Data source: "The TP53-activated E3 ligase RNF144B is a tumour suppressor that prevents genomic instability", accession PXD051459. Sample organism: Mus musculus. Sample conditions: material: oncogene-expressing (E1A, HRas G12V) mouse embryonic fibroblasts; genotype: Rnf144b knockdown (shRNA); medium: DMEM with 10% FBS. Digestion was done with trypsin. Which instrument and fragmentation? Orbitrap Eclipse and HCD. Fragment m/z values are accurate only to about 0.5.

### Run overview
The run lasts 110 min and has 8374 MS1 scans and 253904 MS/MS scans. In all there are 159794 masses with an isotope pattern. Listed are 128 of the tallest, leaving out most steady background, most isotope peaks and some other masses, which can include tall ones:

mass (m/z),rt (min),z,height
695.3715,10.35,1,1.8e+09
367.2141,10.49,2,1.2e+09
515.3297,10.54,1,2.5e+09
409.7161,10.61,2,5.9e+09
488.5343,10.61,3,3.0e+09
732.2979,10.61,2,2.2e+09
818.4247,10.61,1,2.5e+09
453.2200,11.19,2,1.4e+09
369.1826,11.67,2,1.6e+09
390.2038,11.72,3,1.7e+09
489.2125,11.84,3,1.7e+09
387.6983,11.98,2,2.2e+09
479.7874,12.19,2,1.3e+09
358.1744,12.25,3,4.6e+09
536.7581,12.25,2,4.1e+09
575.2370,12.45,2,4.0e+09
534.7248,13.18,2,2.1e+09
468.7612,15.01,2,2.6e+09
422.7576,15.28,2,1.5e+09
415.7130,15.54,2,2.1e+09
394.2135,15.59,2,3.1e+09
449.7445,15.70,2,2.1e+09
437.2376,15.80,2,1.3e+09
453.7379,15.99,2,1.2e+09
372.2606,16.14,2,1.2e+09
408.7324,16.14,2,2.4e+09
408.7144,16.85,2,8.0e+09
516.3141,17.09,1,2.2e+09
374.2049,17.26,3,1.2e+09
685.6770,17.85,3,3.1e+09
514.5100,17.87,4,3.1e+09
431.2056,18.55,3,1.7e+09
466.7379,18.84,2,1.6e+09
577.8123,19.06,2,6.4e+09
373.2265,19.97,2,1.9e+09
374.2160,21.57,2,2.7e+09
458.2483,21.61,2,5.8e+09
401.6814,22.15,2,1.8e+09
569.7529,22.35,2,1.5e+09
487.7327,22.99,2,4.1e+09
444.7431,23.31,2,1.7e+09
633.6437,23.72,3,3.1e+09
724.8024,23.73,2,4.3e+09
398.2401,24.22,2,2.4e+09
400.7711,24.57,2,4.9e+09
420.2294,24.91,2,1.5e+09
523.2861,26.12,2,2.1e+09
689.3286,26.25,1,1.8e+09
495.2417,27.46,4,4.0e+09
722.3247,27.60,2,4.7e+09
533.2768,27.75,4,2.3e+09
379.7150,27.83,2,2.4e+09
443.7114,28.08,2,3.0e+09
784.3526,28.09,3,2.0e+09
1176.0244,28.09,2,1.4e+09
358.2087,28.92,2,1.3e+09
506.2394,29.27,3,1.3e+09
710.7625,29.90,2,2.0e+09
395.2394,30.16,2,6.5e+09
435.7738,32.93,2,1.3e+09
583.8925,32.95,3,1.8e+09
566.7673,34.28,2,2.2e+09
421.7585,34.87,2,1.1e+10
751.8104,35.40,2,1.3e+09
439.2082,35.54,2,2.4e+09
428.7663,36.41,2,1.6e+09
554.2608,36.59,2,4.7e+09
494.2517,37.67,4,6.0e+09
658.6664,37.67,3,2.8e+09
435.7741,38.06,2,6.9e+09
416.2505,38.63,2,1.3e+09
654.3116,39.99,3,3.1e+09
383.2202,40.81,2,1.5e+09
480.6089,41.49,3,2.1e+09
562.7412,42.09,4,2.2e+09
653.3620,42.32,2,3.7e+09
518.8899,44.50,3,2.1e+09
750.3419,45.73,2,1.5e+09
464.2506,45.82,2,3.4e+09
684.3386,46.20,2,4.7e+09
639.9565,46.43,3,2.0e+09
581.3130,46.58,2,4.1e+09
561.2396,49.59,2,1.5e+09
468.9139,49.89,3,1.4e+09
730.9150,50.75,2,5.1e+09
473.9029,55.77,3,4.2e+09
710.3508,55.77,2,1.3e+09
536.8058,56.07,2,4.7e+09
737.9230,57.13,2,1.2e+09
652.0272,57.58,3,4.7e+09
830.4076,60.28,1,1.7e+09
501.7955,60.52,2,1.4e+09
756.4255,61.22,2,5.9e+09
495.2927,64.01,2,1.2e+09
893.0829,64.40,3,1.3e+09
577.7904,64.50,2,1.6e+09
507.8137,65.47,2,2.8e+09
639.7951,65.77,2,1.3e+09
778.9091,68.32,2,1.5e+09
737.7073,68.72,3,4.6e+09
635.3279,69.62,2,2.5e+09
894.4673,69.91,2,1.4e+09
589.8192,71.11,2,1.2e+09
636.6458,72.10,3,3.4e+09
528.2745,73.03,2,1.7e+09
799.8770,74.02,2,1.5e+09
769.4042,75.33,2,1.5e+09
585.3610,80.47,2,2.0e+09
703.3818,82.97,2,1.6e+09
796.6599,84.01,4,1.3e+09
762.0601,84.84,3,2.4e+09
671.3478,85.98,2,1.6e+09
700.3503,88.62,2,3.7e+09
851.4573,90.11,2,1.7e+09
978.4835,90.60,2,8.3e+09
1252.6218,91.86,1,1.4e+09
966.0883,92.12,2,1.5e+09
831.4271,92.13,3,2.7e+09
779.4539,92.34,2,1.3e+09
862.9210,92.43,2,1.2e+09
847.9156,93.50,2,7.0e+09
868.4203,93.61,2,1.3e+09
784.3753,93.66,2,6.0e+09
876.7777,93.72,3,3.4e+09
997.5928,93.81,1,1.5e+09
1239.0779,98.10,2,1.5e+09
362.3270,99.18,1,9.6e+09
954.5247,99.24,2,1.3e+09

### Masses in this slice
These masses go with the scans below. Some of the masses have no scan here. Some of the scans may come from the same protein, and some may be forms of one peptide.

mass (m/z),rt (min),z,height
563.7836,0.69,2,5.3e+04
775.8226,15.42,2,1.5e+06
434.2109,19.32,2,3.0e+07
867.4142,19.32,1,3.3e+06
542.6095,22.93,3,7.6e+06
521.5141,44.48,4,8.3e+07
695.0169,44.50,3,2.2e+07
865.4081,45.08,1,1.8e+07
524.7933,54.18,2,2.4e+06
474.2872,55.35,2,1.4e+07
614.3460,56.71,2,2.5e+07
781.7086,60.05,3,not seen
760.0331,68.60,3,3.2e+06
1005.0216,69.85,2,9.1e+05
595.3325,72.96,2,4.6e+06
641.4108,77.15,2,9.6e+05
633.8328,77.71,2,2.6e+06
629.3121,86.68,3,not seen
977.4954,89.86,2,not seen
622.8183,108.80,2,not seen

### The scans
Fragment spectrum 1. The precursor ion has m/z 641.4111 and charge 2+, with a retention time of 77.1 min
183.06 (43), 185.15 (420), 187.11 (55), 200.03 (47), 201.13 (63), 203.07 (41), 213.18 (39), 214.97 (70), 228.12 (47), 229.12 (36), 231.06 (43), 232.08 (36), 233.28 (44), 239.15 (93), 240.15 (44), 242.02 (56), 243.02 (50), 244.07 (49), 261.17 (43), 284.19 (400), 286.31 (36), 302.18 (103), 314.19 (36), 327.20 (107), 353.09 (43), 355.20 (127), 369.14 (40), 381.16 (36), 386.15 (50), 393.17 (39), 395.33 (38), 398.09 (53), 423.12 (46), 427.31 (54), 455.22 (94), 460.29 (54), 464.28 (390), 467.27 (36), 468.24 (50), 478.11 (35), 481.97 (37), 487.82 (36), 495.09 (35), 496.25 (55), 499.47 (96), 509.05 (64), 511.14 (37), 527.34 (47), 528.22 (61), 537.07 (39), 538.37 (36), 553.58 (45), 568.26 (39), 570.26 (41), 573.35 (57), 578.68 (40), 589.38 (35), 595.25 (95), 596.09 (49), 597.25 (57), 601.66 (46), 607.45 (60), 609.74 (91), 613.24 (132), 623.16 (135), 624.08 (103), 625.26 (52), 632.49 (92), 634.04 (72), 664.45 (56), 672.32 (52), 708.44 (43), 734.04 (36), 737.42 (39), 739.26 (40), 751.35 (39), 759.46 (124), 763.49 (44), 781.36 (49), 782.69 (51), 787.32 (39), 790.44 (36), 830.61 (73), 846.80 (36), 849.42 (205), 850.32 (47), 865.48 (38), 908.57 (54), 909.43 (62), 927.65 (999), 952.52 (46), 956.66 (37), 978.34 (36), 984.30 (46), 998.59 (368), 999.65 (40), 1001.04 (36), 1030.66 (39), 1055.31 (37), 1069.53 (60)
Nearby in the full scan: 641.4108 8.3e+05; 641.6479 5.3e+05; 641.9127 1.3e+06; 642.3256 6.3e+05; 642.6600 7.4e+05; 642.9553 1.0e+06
Interpreted peaks:
b2: 185.15
b3: 284.19
a4: 327.20
b4: 355.20
y9-H2O^2: 455.22
y4: 460.29
y9^2: 464.28
y5: 573.35
precursor-H2O^2: 632.49
y7: 759.46
y8: 830.61
y9: 927.65
y10: 998.59
y10 M+1: 999.65
Proposed peptides:
1. ALVAPASVITIVK: firm
Source protein: Transcription factor MafF (Maff, O54791)

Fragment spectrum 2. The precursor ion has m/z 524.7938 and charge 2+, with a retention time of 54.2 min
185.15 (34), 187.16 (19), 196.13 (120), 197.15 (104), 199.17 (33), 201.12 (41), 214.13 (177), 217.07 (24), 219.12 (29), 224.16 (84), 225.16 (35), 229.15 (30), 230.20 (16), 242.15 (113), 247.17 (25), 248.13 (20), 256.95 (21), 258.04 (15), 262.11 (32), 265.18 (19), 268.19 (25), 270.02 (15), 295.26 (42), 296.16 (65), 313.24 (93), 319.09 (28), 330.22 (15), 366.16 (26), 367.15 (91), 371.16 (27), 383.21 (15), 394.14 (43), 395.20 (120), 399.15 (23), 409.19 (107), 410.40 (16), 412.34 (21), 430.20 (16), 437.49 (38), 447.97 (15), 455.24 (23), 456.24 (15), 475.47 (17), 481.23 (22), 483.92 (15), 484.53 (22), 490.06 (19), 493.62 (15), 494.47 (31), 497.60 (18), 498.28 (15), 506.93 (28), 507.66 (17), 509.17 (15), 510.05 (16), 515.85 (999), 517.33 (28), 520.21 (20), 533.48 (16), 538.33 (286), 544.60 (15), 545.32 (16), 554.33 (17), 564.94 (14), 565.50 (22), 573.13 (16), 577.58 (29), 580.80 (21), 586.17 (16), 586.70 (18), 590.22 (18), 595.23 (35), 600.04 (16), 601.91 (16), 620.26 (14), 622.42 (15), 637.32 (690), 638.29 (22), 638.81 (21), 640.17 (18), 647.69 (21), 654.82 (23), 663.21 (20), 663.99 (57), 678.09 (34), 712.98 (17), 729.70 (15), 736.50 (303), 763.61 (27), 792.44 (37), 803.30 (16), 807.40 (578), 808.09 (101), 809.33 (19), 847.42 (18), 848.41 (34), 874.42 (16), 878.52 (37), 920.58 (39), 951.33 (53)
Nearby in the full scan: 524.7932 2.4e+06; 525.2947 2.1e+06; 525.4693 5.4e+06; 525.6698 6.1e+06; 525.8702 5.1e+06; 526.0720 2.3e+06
Interpreted peaks:
a2: 214.13
b2-H2O: 224.16
b2: 242.15
y2: 262.11
b3-H2O: 295.26
b3-NH3: 296.16
b3: 313.24
b4-NH3 or y7-H2O^2: 395.20
y3: 409.19
b4: 412.34
precursor-H2O^2: 515.85
y4-H2O: 520.21
y4: 538.33
y5: 637.32
y5 M+1: 638.29
y6: 736.50
y7: 807.40
y8: 920.58
Proposed peptides:
1. QLAVVEFSR: firm
Source protein: CTP synthase 1 (Ctps1, P70698)

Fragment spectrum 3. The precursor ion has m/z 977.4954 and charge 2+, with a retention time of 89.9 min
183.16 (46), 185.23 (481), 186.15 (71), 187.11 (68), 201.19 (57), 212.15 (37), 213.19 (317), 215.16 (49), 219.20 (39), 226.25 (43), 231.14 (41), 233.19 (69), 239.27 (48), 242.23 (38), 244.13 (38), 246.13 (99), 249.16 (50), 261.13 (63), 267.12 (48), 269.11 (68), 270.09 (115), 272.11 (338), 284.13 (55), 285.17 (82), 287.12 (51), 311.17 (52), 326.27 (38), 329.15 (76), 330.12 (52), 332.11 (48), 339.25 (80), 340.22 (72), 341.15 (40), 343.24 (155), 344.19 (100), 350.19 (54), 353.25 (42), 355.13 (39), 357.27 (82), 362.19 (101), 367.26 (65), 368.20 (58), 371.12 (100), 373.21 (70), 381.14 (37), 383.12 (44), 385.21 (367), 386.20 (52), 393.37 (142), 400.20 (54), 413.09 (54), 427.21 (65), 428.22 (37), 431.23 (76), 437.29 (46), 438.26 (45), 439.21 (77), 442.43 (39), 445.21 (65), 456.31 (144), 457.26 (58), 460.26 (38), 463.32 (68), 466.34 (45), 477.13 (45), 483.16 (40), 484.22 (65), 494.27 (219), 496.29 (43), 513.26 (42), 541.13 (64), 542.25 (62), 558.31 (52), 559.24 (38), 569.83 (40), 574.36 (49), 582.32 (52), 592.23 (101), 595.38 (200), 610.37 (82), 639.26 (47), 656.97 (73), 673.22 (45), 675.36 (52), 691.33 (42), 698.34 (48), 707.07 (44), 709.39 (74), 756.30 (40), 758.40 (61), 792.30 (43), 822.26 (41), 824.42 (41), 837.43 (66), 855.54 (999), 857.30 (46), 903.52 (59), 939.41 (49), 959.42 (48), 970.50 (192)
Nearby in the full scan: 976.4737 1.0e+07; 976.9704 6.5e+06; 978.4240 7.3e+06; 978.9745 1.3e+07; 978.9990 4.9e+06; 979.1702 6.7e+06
Interpreted peaks:
a2: 185.23
b2: 213.19
a3: 242.23
y2: 246.13
b3: 270.09
a4: 357.27
b4-H2O: 367.26
b4: 385.21
b4 M+1: 386.20
y3: 393.37
a5: 456.31
b5-H2O: 466.34
b5: 484.22
y4: 494.27
y5: 595.38
y6: 758.40
y7-H2O: 837.43
y7: 855.54
y8: 970.50
Proposed peptides:
1. LVGDVGQTVDDPYTTFVK: firm
Source protein: Cofilin-1 (Cfl1, P18760)

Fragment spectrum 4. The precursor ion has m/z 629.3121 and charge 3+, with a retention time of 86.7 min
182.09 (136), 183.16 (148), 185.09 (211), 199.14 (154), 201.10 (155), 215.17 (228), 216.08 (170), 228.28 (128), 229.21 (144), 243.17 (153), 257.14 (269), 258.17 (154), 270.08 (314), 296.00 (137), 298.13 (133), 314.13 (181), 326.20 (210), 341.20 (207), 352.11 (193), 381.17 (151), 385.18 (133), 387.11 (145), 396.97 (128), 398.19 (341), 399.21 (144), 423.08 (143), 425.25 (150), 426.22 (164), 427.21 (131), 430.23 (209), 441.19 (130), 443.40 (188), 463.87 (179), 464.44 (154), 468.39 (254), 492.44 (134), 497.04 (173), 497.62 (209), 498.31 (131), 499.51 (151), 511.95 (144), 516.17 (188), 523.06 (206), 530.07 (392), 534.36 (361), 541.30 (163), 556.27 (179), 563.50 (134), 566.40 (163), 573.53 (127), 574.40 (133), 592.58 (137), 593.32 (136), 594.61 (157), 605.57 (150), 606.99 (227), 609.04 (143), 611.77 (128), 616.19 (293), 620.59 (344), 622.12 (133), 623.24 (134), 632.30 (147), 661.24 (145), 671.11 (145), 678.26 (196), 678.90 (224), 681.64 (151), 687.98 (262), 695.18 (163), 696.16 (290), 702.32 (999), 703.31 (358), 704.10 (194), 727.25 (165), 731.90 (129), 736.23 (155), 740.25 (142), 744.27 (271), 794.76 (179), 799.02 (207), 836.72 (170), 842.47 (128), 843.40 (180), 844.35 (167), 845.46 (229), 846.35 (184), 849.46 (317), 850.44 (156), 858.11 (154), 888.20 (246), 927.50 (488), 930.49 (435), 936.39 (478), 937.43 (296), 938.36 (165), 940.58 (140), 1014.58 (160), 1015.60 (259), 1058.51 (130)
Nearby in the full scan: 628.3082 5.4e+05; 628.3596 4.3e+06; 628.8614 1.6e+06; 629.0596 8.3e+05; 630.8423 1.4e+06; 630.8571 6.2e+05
Interpreted peaks:
b2: 270.08
b3-NH3: 381.17
b3: 398.19
y4: 534.36
y6: 702.32
y6 M+1: 703.31
y7: 849.46
y7 M+1: 850.44
y8: 936.39
y8 M+1: 937.43
Proposed peptides:
1. (+42.01)-VQQVPENISFPAEEEK: firm
Source protein: Isoleucine--tRNA ligase, cytoplasmic (Iars1, Q8BU30)

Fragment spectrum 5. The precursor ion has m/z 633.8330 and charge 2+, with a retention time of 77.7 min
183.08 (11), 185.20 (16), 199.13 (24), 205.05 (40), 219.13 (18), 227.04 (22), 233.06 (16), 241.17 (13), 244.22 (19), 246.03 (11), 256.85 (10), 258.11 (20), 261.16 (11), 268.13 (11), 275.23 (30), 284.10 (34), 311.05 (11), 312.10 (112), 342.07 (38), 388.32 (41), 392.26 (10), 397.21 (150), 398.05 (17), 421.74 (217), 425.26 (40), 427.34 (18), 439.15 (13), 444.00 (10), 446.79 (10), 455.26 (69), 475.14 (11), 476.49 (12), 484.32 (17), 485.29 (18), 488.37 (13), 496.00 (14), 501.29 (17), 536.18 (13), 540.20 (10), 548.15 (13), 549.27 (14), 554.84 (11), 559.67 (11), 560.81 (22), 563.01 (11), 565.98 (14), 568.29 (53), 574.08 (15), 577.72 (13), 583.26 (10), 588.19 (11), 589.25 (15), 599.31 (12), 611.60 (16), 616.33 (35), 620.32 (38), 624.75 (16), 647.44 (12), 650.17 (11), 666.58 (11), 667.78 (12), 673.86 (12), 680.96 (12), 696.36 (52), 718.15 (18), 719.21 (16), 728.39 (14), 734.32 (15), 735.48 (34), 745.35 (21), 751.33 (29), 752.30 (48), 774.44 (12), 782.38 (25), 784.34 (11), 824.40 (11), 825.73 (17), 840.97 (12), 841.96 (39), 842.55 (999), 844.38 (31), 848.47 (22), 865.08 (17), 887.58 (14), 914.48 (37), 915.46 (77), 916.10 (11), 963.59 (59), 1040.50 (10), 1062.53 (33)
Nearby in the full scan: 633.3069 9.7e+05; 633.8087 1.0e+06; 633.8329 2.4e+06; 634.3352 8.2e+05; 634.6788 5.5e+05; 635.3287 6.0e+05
Interpreted peaks:
y2: 275.23
a3: 284.10
b3: 312.10
y3: 388.32
a4: 397.21
y7^2: 421.74
b4: 425.26
y5: 616.33
y6: 745.35
y7: 842.55
Proposed peptides:
1. (-17.03)-QEAIPEDIIQK: firm
Source protein: a variant or close relative of Insulin-degrading enzyme (Ide, Q9JHR7)

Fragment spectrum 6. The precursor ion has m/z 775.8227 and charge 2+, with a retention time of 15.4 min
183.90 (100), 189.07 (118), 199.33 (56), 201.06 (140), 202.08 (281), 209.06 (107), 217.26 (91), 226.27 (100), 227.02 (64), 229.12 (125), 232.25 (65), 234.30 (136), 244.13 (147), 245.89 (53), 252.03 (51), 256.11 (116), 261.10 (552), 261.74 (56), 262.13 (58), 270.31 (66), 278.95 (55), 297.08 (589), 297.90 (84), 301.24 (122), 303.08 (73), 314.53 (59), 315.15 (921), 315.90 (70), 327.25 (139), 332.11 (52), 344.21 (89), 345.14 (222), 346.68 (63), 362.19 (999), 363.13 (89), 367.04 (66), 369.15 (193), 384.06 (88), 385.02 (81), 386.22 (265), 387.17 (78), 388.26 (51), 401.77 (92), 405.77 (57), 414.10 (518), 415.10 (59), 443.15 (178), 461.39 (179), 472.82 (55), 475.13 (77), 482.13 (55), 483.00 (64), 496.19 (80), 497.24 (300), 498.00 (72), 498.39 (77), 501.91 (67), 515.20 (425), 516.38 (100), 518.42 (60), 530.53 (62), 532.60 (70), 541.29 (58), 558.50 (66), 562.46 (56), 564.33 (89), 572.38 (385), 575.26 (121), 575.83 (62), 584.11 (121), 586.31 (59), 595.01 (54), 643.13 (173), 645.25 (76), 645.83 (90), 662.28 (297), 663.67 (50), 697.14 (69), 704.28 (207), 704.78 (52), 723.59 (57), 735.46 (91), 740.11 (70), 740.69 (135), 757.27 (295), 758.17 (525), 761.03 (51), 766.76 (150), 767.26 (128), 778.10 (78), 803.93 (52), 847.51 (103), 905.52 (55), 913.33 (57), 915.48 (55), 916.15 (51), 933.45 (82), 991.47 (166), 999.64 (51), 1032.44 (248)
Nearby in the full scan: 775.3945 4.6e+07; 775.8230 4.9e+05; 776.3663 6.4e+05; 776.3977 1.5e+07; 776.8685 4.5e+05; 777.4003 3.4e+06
Interpreted peaks:
a2: 201.06
b2: 229.12
y2: 232.25
b3: 344.21
y4: 475.13
y5: 572.38
y6: 643.13
precursor-H2O^2: 766.76
y9: 991.47
Proposed peptides:
1. VEDESSTC(+57.02)APQDGR: good
Source protein: WASH complex subunit 2 (Washc2, Q6PGL7)

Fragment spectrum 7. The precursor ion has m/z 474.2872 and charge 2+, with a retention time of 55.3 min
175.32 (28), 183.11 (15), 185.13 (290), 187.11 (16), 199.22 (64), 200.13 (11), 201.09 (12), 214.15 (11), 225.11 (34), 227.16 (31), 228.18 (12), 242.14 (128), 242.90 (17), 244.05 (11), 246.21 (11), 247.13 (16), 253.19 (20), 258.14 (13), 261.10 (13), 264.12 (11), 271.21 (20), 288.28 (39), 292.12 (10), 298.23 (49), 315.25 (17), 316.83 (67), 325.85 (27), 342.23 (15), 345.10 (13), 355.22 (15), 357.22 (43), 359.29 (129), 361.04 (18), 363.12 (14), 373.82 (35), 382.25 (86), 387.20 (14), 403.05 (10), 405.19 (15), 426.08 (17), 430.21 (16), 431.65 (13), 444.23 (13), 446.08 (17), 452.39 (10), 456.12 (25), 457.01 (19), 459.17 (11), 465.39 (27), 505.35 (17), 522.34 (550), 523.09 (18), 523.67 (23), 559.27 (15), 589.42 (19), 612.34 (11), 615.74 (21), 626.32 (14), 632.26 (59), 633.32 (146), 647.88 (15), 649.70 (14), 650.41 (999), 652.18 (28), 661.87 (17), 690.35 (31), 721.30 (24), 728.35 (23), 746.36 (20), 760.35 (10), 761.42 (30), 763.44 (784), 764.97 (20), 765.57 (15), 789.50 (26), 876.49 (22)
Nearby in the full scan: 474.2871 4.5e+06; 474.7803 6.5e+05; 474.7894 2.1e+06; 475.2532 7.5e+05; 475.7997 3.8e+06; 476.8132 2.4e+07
Interpreted peaks:
b2: 185.13
y2-NH3: 271.21
y2: 288.28
b3: 298.23
y5^2: 325.85
y3: 359.29
y6^2: 382.25
precursor-H2O^2: 465.39
y4: 522.34
y5-NH3: 633.32
y5: 650.41
y6: 763.44
y7: 876.49
Proposed peptides:
1. ALIQYALR: firm
Source protein: Serine--tRNA ligase, cytoplasmic (Sars1, P26638)

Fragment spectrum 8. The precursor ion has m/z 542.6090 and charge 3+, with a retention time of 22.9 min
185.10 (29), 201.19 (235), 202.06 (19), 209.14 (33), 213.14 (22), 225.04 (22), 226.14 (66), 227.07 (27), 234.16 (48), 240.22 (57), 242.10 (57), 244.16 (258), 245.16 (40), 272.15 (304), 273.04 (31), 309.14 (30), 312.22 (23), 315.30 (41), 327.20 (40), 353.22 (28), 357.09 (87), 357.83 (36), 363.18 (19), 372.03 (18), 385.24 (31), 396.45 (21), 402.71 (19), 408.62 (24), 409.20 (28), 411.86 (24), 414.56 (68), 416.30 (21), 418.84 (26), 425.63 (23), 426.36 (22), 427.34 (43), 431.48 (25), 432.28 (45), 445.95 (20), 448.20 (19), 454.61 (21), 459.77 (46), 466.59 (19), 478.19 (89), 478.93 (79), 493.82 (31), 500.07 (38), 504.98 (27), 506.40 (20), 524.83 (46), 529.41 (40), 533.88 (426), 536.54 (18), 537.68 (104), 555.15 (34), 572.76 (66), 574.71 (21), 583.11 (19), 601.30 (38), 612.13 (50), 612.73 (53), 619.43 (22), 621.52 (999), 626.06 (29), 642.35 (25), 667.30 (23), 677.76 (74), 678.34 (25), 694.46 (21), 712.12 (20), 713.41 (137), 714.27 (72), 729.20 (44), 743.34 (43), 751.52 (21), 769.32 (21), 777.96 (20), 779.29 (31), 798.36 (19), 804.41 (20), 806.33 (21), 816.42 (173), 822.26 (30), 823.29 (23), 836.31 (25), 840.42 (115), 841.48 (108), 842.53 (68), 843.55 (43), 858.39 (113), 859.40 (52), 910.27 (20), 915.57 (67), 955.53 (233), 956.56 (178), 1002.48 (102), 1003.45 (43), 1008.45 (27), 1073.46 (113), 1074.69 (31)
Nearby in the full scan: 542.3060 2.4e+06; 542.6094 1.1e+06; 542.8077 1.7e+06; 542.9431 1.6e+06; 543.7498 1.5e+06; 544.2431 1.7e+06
Interpreted peaks:
b2: 201.19
y2: 234.16
a3: 244.16
b3: 272.15
b4: 385.24
y10^2: 537.68
y5: 601.30
y12^2: 621.52
y14^2: 713.41
y7: 816.42
y8: 915.57
y9: 1002.48
y9 M+1: 1003.45
y10: 1073.46
Proposed peptides:
1. AEALPAASVSQTHESK: firm
Source protein: WASH complex subunit 2 (Washc2, Q6PGL7)

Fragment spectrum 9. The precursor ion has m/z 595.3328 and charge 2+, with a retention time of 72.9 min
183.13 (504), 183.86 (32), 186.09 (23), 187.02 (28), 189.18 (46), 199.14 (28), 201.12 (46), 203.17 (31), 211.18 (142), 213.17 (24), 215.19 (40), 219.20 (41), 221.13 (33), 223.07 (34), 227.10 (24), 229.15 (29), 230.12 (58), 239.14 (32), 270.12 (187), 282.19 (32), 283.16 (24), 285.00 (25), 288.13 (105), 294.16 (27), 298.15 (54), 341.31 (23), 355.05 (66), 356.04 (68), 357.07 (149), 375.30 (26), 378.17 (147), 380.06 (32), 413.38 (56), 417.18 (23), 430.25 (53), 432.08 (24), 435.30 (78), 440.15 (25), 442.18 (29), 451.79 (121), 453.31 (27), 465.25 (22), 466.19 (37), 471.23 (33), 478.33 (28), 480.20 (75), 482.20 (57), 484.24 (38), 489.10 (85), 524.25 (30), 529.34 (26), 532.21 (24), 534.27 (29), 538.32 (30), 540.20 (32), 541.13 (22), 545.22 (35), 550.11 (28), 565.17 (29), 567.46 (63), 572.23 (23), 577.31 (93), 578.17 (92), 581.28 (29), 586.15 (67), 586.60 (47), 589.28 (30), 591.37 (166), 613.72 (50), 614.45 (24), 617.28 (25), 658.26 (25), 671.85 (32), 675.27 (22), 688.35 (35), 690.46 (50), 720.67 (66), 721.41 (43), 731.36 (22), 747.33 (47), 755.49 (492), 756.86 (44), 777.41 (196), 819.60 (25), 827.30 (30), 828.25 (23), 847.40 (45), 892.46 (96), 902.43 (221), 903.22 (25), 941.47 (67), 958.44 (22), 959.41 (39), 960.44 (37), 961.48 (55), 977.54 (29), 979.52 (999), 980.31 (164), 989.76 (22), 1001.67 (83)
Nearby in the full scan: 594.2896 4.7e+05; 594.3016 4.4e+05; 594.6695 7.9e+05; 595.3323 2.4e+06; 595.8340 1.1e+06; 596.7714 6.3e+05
Interpreted peaks:
b2: 189.18
b3-H2O: 270.12
b3: 288.13
y7^2: 378.17
b4-H2O: 417.18
y4: 430.25
b4: 435.30
y8^2: 451.79
y7: 755.49
y8: 902.43
y9: 1001.67
Proposed peptides:
1. STVFPLDGVVR: good
2. PISDSVGVFLR: speculative
Source protein: Germinal-center associated nuclear protein (Mcm3ap, Q9WUU9)

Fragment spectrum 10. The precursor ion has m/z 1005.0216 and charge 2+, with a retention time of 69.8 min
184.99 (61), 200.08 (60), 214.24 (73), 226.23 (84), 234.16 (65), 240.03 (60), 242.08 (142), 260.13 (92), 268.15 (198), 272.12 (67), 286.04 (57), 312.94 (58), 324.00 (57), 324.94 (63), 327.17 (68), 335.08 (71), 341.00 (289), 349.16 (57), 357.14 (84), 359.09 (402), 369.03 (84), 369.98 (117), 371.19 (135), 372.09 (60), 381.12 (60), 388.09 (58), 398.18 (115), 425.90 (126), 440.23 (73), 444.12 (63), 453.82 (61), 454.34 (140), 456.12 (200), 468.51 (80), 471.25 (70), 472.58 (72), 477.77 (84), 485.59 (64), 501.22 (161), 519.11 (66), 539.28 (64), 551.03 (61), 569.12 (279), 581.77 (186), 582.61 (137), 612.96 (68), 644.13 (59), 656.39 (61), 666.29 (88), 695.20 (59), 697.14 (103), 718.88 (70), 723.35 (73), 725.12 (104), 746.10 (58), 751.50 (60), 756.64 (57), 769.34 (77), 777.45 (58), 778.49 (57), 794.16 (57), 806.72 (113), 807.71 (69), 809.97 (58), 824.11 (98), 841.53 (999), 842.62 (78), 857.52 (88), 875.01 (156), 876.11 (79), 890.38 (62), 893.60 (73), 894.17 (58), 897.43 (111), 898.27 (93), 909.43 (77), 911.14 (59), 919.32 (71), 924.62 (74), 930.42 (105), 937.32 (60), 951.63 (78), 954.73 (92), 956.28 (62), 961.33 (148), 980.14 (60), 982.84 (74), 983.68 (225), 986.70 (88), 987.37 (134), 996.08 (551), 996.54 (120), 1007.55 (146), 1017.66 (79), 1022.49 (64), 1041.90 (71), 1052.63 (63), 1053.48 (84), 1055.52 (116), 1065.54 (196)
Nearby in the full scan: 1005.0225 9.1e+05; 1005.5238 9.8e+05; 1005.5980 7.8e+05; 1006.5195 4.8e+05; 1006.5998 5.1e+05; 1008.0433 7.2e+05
Interpreted peaks:
y2: 260.13
b2: 272.12
b3-H2O: 341.00
b3: 359.09
y3-NH3: 371.19
a4: 444.12
b4-H2O: 454.34
y8^2: 477.77
y4: 501.22
y7: 841.53
y7 M+1: 842.62
b8-NH3: 909.43
y8: 954.73
precursor-H2O^2: 996.08
b9: 1055.52
y9-H2O: 1065.54
Proposed peptides:
1. (-17.03)-QC(+57.02)SLKPTQEIPQDLQIK: firm
Source protein: Mixed lineage kinase domain-like protein (Mlkl, Q9D2Y4)

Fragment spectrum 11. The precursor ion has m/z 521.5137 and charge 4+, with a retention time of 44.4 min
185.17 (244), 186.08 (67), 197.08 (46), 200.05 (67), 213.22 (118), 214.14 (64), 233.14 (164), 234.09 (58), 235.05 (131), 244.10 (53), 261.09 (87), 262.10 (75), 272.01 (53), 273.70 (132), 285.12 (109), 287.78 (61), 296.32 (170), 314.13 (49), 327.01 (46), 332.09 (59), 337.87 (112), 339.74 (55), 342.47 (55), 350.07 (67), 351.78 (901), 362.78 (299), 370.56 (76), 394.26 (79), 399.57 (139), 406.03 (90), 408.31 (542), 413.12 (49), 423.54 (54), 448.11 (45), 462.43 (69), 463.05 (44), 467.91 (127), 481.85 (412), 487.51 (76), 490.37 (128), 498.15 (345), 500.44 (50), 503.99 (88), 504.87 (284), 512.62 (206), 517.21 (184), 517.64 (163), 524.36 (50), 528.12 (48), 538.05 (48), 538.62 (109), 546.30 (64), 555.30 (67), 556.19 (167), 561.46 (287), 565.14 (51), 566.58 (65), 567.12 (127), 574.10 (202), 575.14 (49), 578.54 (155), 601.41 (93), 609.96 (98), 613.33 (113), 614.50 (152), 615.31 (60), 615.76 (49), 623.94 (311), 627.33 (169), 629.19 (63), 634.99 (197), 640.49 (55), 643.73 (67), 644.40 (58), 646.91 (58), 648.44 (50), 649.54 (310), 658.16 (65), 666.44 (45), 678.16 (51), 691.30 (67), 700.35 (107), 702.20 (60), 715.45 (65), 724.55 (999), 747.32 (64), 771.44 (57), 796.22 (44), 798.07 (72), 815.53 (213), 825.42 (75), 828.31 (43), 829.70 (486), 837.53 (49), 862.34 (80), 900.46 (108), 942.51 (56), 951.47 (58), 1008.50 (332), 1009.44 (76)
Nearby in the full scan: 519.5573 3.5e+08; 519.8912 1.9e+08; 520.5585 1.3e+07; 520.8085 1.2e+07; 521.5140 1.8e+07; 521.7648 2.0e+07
Interpreted peaks:
b2: 235.05
b3: 350.07
b6^2: 351.78
y6^2: 362.78
b7^2: 408.31
b8^2: 481.85
y4: 490.37
y9^2: 504.87
precursor-H2O^4: 517.21
b9^2: 538.62
b5-H2O: 556.19
y10^2: 561.46
b10^2: 567.12
b5: 574.10
b5 M+1: 575.14
b11^2: 623.94
y5: 627.33
y11^2: 634.99
y17^3: 649.54
b6: 702.20
y6: 724.55
y7: 837.53
y8: 951.47
y9: 1008.50
y9 M+1: 1009.44
Proposed peptides:
1. HPDSHQLFIGNLPHEVDK: firm
Source protein: Ras GTPase-activating protein-binding protein 1 (G3bp1, P97855)

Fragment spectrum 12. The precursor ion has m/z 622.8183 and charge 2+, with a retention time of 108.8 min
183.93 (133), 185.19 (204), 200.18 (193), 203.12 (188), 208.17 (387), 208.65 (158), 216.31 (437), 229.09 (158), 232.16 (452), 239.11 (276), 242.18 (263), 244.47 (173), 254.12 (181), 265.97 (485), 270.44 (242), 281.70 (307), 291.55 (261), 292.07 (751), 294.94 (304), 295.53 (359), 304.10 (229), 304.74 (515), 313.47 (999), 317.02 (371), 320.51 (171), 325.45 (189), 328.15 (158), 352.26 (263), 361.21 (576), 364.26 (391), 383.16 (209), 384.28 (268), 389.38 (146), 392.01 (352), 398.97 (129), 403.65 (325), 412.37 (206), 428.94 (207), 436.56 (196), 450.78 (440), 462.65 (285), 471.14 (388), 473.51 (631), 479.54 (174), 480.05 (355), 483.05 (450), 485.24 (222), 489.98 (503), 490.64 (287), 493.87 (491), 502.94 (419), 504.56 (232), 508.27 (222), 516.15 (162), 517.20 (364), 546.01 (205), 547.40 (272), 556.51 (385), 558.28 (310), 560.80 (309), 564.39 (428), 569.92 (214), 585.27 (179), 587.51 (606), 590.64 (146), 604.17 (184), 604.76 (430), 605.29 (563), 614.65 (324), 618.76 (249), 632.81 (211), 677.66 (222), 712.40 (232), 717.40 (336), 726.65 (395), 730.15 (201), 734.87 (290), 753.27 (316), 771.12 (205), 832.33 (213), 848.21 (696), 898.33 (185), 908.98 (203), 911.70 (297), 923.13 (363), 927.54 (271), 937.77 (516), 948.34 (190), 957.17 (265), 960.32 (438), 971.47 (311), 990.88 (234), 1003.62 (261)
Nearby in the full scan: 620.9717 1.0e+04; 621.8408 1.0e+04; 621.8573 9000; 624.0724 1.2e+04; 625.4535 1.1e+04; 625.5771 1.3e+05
Interpreted peaks: -
Proposed peptides: unknown

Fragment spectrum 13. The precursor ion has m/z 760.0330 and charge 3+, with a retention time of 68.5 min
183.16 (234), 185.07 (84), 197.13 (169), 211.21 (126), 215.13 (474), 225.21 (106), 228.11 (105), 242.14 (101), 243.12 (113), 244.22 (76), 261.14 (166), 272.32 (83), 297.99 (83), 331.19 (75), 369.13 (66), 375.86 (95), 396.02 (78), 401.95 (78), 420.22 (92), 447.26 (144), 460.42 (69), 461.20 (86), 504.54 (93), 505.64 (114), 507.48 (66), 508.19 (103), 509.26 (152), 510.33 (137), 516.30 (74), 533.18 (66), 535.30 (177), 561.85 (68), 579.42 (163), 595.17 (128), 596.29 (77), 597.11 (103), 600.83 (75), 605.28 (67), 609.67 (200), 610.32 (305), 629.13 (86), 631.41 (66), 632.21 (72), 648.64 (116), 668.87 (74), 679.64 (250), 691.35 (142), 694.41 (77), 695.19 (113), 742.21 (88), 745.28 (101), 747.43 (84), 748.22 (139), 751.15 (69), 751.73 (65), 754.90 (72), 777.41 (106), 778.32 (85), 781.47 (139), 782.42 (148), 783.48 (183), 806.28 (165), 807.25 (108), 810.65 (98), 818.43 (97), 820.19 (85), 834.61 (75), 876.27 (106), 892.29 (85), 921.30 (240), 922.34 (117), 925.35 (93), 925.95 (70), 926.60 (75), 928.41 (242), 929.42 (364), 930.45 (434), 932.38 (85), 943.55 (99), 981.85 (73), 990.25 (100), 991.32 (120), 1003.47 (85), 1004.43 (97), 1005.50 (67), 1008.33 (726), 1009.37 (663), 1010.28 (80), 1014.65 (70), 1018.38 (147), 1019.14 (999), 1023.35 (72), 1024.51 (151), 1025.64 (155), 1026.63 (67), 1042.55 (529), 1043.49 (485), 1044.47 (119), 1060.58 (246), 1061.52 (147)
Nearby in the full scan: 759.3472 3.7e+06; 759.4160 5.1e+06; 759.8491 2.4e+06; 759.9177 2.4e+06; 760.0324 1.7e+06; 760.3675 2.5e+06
Interpreted peaks:
a2: 215.13
b2: 243.12
y2: 261.14
y4: 447.26
b5-H2O: 509.26
b11^2: 579.42
y11-H2O^2: 600.83
y11^2: 609.67
b13^2 or y19^3: 679.64
y6: 691.35
b7: 777.41
y7: 806.28
y7 M+1: 807.25
y8: 921.30
y8 M+1: 922.34
y18^2 or y9-H2O: 990.25
y9-NH3: 991.32
y9: 1008.33
y19^2: 1018.38
b10-H2O: 1042.55
b10: 1060.58
b10 M+1: 1061.52
Proposed peptides:
1. EIGNLLHPSVPISN(+0.98)DEDADNK: firm
Source protein: Serine--tRNA ligase, cytoplasmic (Sars1, P26638)

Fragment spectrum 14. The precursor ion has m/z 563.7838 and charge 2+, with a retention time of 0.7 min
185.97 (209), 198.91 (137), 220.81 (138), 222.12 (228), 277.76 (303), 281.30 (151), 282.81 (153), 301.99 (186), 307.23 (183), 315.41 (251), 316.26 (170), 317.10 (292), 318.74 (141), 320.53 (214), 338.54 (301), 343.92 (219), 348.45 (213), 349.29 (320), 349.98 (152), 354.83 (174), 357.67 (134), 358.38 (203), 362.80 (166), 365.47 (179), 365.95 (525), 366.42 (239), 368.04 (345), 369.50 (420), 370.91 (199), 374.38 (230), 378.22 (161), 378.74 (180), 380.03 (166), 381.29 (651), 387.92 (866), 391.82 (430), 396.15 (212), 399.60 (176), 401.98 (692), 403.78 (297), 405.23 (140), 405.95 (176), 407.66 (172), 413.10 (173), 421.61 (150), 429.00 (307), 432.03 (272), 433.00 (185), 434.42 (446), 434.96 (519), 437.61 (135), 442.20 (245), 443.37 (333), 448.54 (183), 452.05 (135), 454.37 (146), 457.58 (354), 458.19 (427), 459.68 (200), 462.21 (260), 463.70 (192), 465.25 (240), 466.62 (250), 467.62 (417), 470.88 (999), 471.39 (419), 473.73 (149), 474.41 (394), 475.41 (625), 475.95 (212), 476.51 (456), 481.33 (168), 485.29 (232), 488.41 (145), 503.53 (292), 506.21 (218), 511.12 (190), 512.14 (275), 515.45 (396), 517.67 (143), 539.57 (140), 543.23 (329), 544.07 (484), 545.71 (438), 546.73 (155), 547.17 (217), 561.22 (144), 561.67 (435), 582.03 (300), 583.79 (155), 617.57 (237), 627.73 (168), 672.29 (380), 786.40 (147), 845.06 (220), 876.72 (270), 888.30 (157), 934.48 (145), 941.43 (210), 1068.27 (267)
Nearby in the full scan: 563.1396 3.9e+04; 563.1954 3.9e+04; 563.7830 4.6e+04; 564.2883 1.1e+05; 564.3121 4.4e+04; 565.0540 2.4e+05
Interpreted peaks:
b6: 413.10
b7: 544.07
b11-NH3: 934.48
Proposed peptides:
1. GGPSGGMRGPPR as its M+1 isotope: speculative
Source protein: Ras GTPase-activating protein-binding protein 1 (G3bp1, P97855), if the peptide is right

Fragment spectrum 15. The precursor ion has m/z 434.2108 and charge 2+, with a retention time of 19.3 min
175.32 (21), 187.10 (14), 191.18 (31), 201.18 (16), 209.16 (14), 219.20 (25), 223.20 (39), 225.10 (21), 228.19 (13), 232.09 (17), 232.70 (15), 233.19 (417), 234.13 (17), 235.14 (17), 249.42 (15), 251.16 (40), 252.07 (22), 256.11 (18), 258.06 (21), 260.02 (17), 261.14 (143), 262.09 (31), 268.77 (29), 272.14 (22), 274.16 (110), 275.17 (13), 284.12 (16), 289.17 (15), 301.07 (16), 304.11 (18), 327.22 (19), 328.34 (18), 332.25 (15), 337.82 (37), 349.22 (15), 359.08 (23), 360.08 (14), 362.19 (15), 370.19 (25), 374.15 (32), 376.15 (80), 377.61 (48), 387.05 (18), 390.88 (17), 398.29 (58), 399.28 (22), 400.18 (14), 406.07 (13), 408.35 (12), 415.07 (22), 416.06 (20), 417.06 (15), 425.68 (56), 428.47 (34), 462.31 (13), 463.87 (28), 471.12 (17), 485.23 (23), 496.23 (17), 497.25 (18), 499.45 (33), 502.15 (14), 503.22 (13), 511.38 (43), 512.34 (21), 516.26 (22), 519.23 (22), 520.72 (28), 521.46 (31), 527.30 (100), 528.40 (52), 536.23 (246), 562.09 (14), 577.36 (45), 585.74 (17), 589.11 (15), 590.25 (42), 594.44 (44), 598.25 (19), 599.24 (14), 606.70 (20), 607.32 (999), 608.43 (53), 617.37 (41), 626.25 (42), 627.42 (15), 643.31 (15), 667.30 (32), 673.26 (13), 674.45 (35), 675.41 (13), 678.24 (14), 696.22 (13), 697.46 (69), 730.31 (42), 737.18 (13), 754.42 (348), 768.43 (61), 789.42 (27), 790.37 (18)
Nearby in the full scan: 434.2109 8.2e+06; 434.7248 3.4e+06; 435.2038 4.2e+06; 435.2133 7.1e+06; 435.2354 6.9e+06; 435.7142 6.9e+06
Interpreted peaks:
a2: 233.19
b2: 261.14
y2-NH3: 272.14
y3: 376.15
y4-NH3: 519.23
y4: 536.23
y5-NH3: 590.25
y5: 607.32
y5 M+1: 608.43
y6: 754.42
Proposed peptides:
1. LFAC(+57.02)SNR: good
Source protein: Gelsolin (Gsn, P13020)

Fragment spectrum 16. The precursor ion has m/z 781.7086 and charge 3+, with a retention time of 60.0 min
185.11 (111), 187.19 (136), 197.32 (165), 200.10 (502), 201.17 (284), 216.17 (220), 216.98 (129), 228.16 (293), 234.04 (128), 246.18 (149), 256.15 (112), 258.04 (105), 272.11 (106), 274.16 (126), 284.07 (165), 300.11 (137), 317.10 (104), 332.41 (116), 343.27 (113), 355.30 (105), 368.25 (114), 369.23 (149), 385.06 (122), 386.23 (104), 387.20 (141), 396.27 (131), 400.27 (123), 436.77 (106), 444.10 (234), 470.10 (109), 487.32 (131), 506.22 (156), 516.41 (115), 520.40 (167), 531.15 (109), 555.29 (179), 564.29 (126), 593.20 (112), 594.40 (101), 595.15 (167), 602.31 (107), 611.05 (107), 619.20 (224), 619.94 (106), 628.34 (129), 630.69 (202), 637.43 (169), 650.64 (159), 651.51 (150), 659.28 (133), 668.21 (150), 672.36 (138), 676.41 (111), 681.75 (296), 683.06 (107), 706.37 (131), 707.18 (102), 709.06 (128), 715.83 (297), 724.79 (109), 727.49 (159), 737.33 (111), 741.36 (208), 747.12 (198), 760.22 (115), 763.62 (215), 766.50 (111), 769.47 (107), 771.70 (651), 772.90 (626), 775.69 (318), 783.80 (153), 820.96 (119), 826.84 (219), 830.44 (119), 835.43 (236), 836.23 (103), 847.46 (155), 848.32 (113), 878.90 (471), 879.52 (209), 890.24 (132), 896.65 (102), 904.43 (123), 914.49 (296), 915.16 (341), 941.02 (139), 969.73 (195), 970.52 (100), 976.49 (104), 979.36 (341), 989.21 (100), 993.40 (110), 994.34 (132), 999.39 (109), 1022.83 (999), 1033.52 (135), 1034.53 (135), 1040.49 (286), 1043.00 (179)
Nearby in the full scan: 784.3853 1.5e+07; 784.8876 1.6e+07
Interpreted peaks:
y2: 234.04
b3: 300.11
b4-H2O: 369.23
b4: 387.20
y14^2: 771.70
precursor-H2O^3: 775.69
y15^2: 835.43
y16^2: 878.90
y17^2: 914.49
y18^2: 979.36
y19^2: 1022.83
y9: 1040.49
Proposed peptides:
1. LGESEASQGIEDSPFQHSPLSK: firm
Source protein: Germinal-center associated nuclear protein (Mcm3ap, Q9WUU9)

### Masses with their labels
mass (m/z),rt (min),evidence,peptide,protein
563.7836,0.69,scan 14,GGPSGGMRGPPR as its M+1 isotope (only a guess),"G3bp1, if the peptide is right"
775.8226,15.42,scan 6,VEDESSTC(+57.02)APQDGR,Washc2
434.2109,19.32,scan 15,LFAC(+57.02)SNR,Gsn
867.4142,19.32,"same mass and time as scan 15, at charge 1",LFAC(+57.02)SNR,Gsn
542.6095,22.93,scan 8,AEALPAASVSQTHESK,Washc2
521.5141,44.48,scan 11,HPDSHQLFIGNLPHEVDK,G3bp1
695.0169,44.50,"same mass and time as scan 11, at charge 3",HPDSHQLFIGNLPHEVDK,G3bp1
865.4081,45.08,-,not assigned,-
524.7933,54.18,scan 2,QLAVVEFSR,Ctps1
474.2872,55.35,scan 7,ALIQYALR,Sars1
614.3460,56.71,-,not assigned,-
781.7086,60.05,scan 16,LGESEASQGIEDSPFQHSPLSK,Mcm3ap
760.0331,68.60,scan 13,EIGNLLHPSVPISN(+0.98)DEDADNK,Sars1
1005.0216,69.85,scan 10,(-17.03)-QC(+57.02)SLKPTQEIPQDLQIK,Mlkl
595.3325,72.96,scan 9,STVFPLDGVVR,Mcm3ap
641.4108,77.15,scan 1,ALVAPASVITIVK,Maff
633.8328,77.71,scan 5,(-17.03)-QEAIPEDIIQK,a variant or close relative of Ide
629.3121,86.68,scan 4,(+42.01)-VQQVPENISFPAEEEK,Iars1
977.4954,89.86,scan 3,LVGDVGQTVDDPYTTFVK,Cfl1
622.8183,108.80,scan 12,not assigned,-

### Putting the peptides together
- Scans 6 and 8: 2 peptides of WASH complex subunit 2 (Washc2, Q6PGL7). These scans cover residues 489-504 and 807-820 of its 1334 residues.
- Scans 7 and 13: 2 peptides of Serine--tRNA ligase, cytoplasmic (Sars1, P26638). These scans cover residues 134-154 and 206-213 of its 512 residues.
- Scans 9 and 16: 2 peptides of Germinal-center associated nuclear protein (Mcm3ap, Q9WUU9). These scans cover residues 514-535 and 889-899 of its 1971 residues.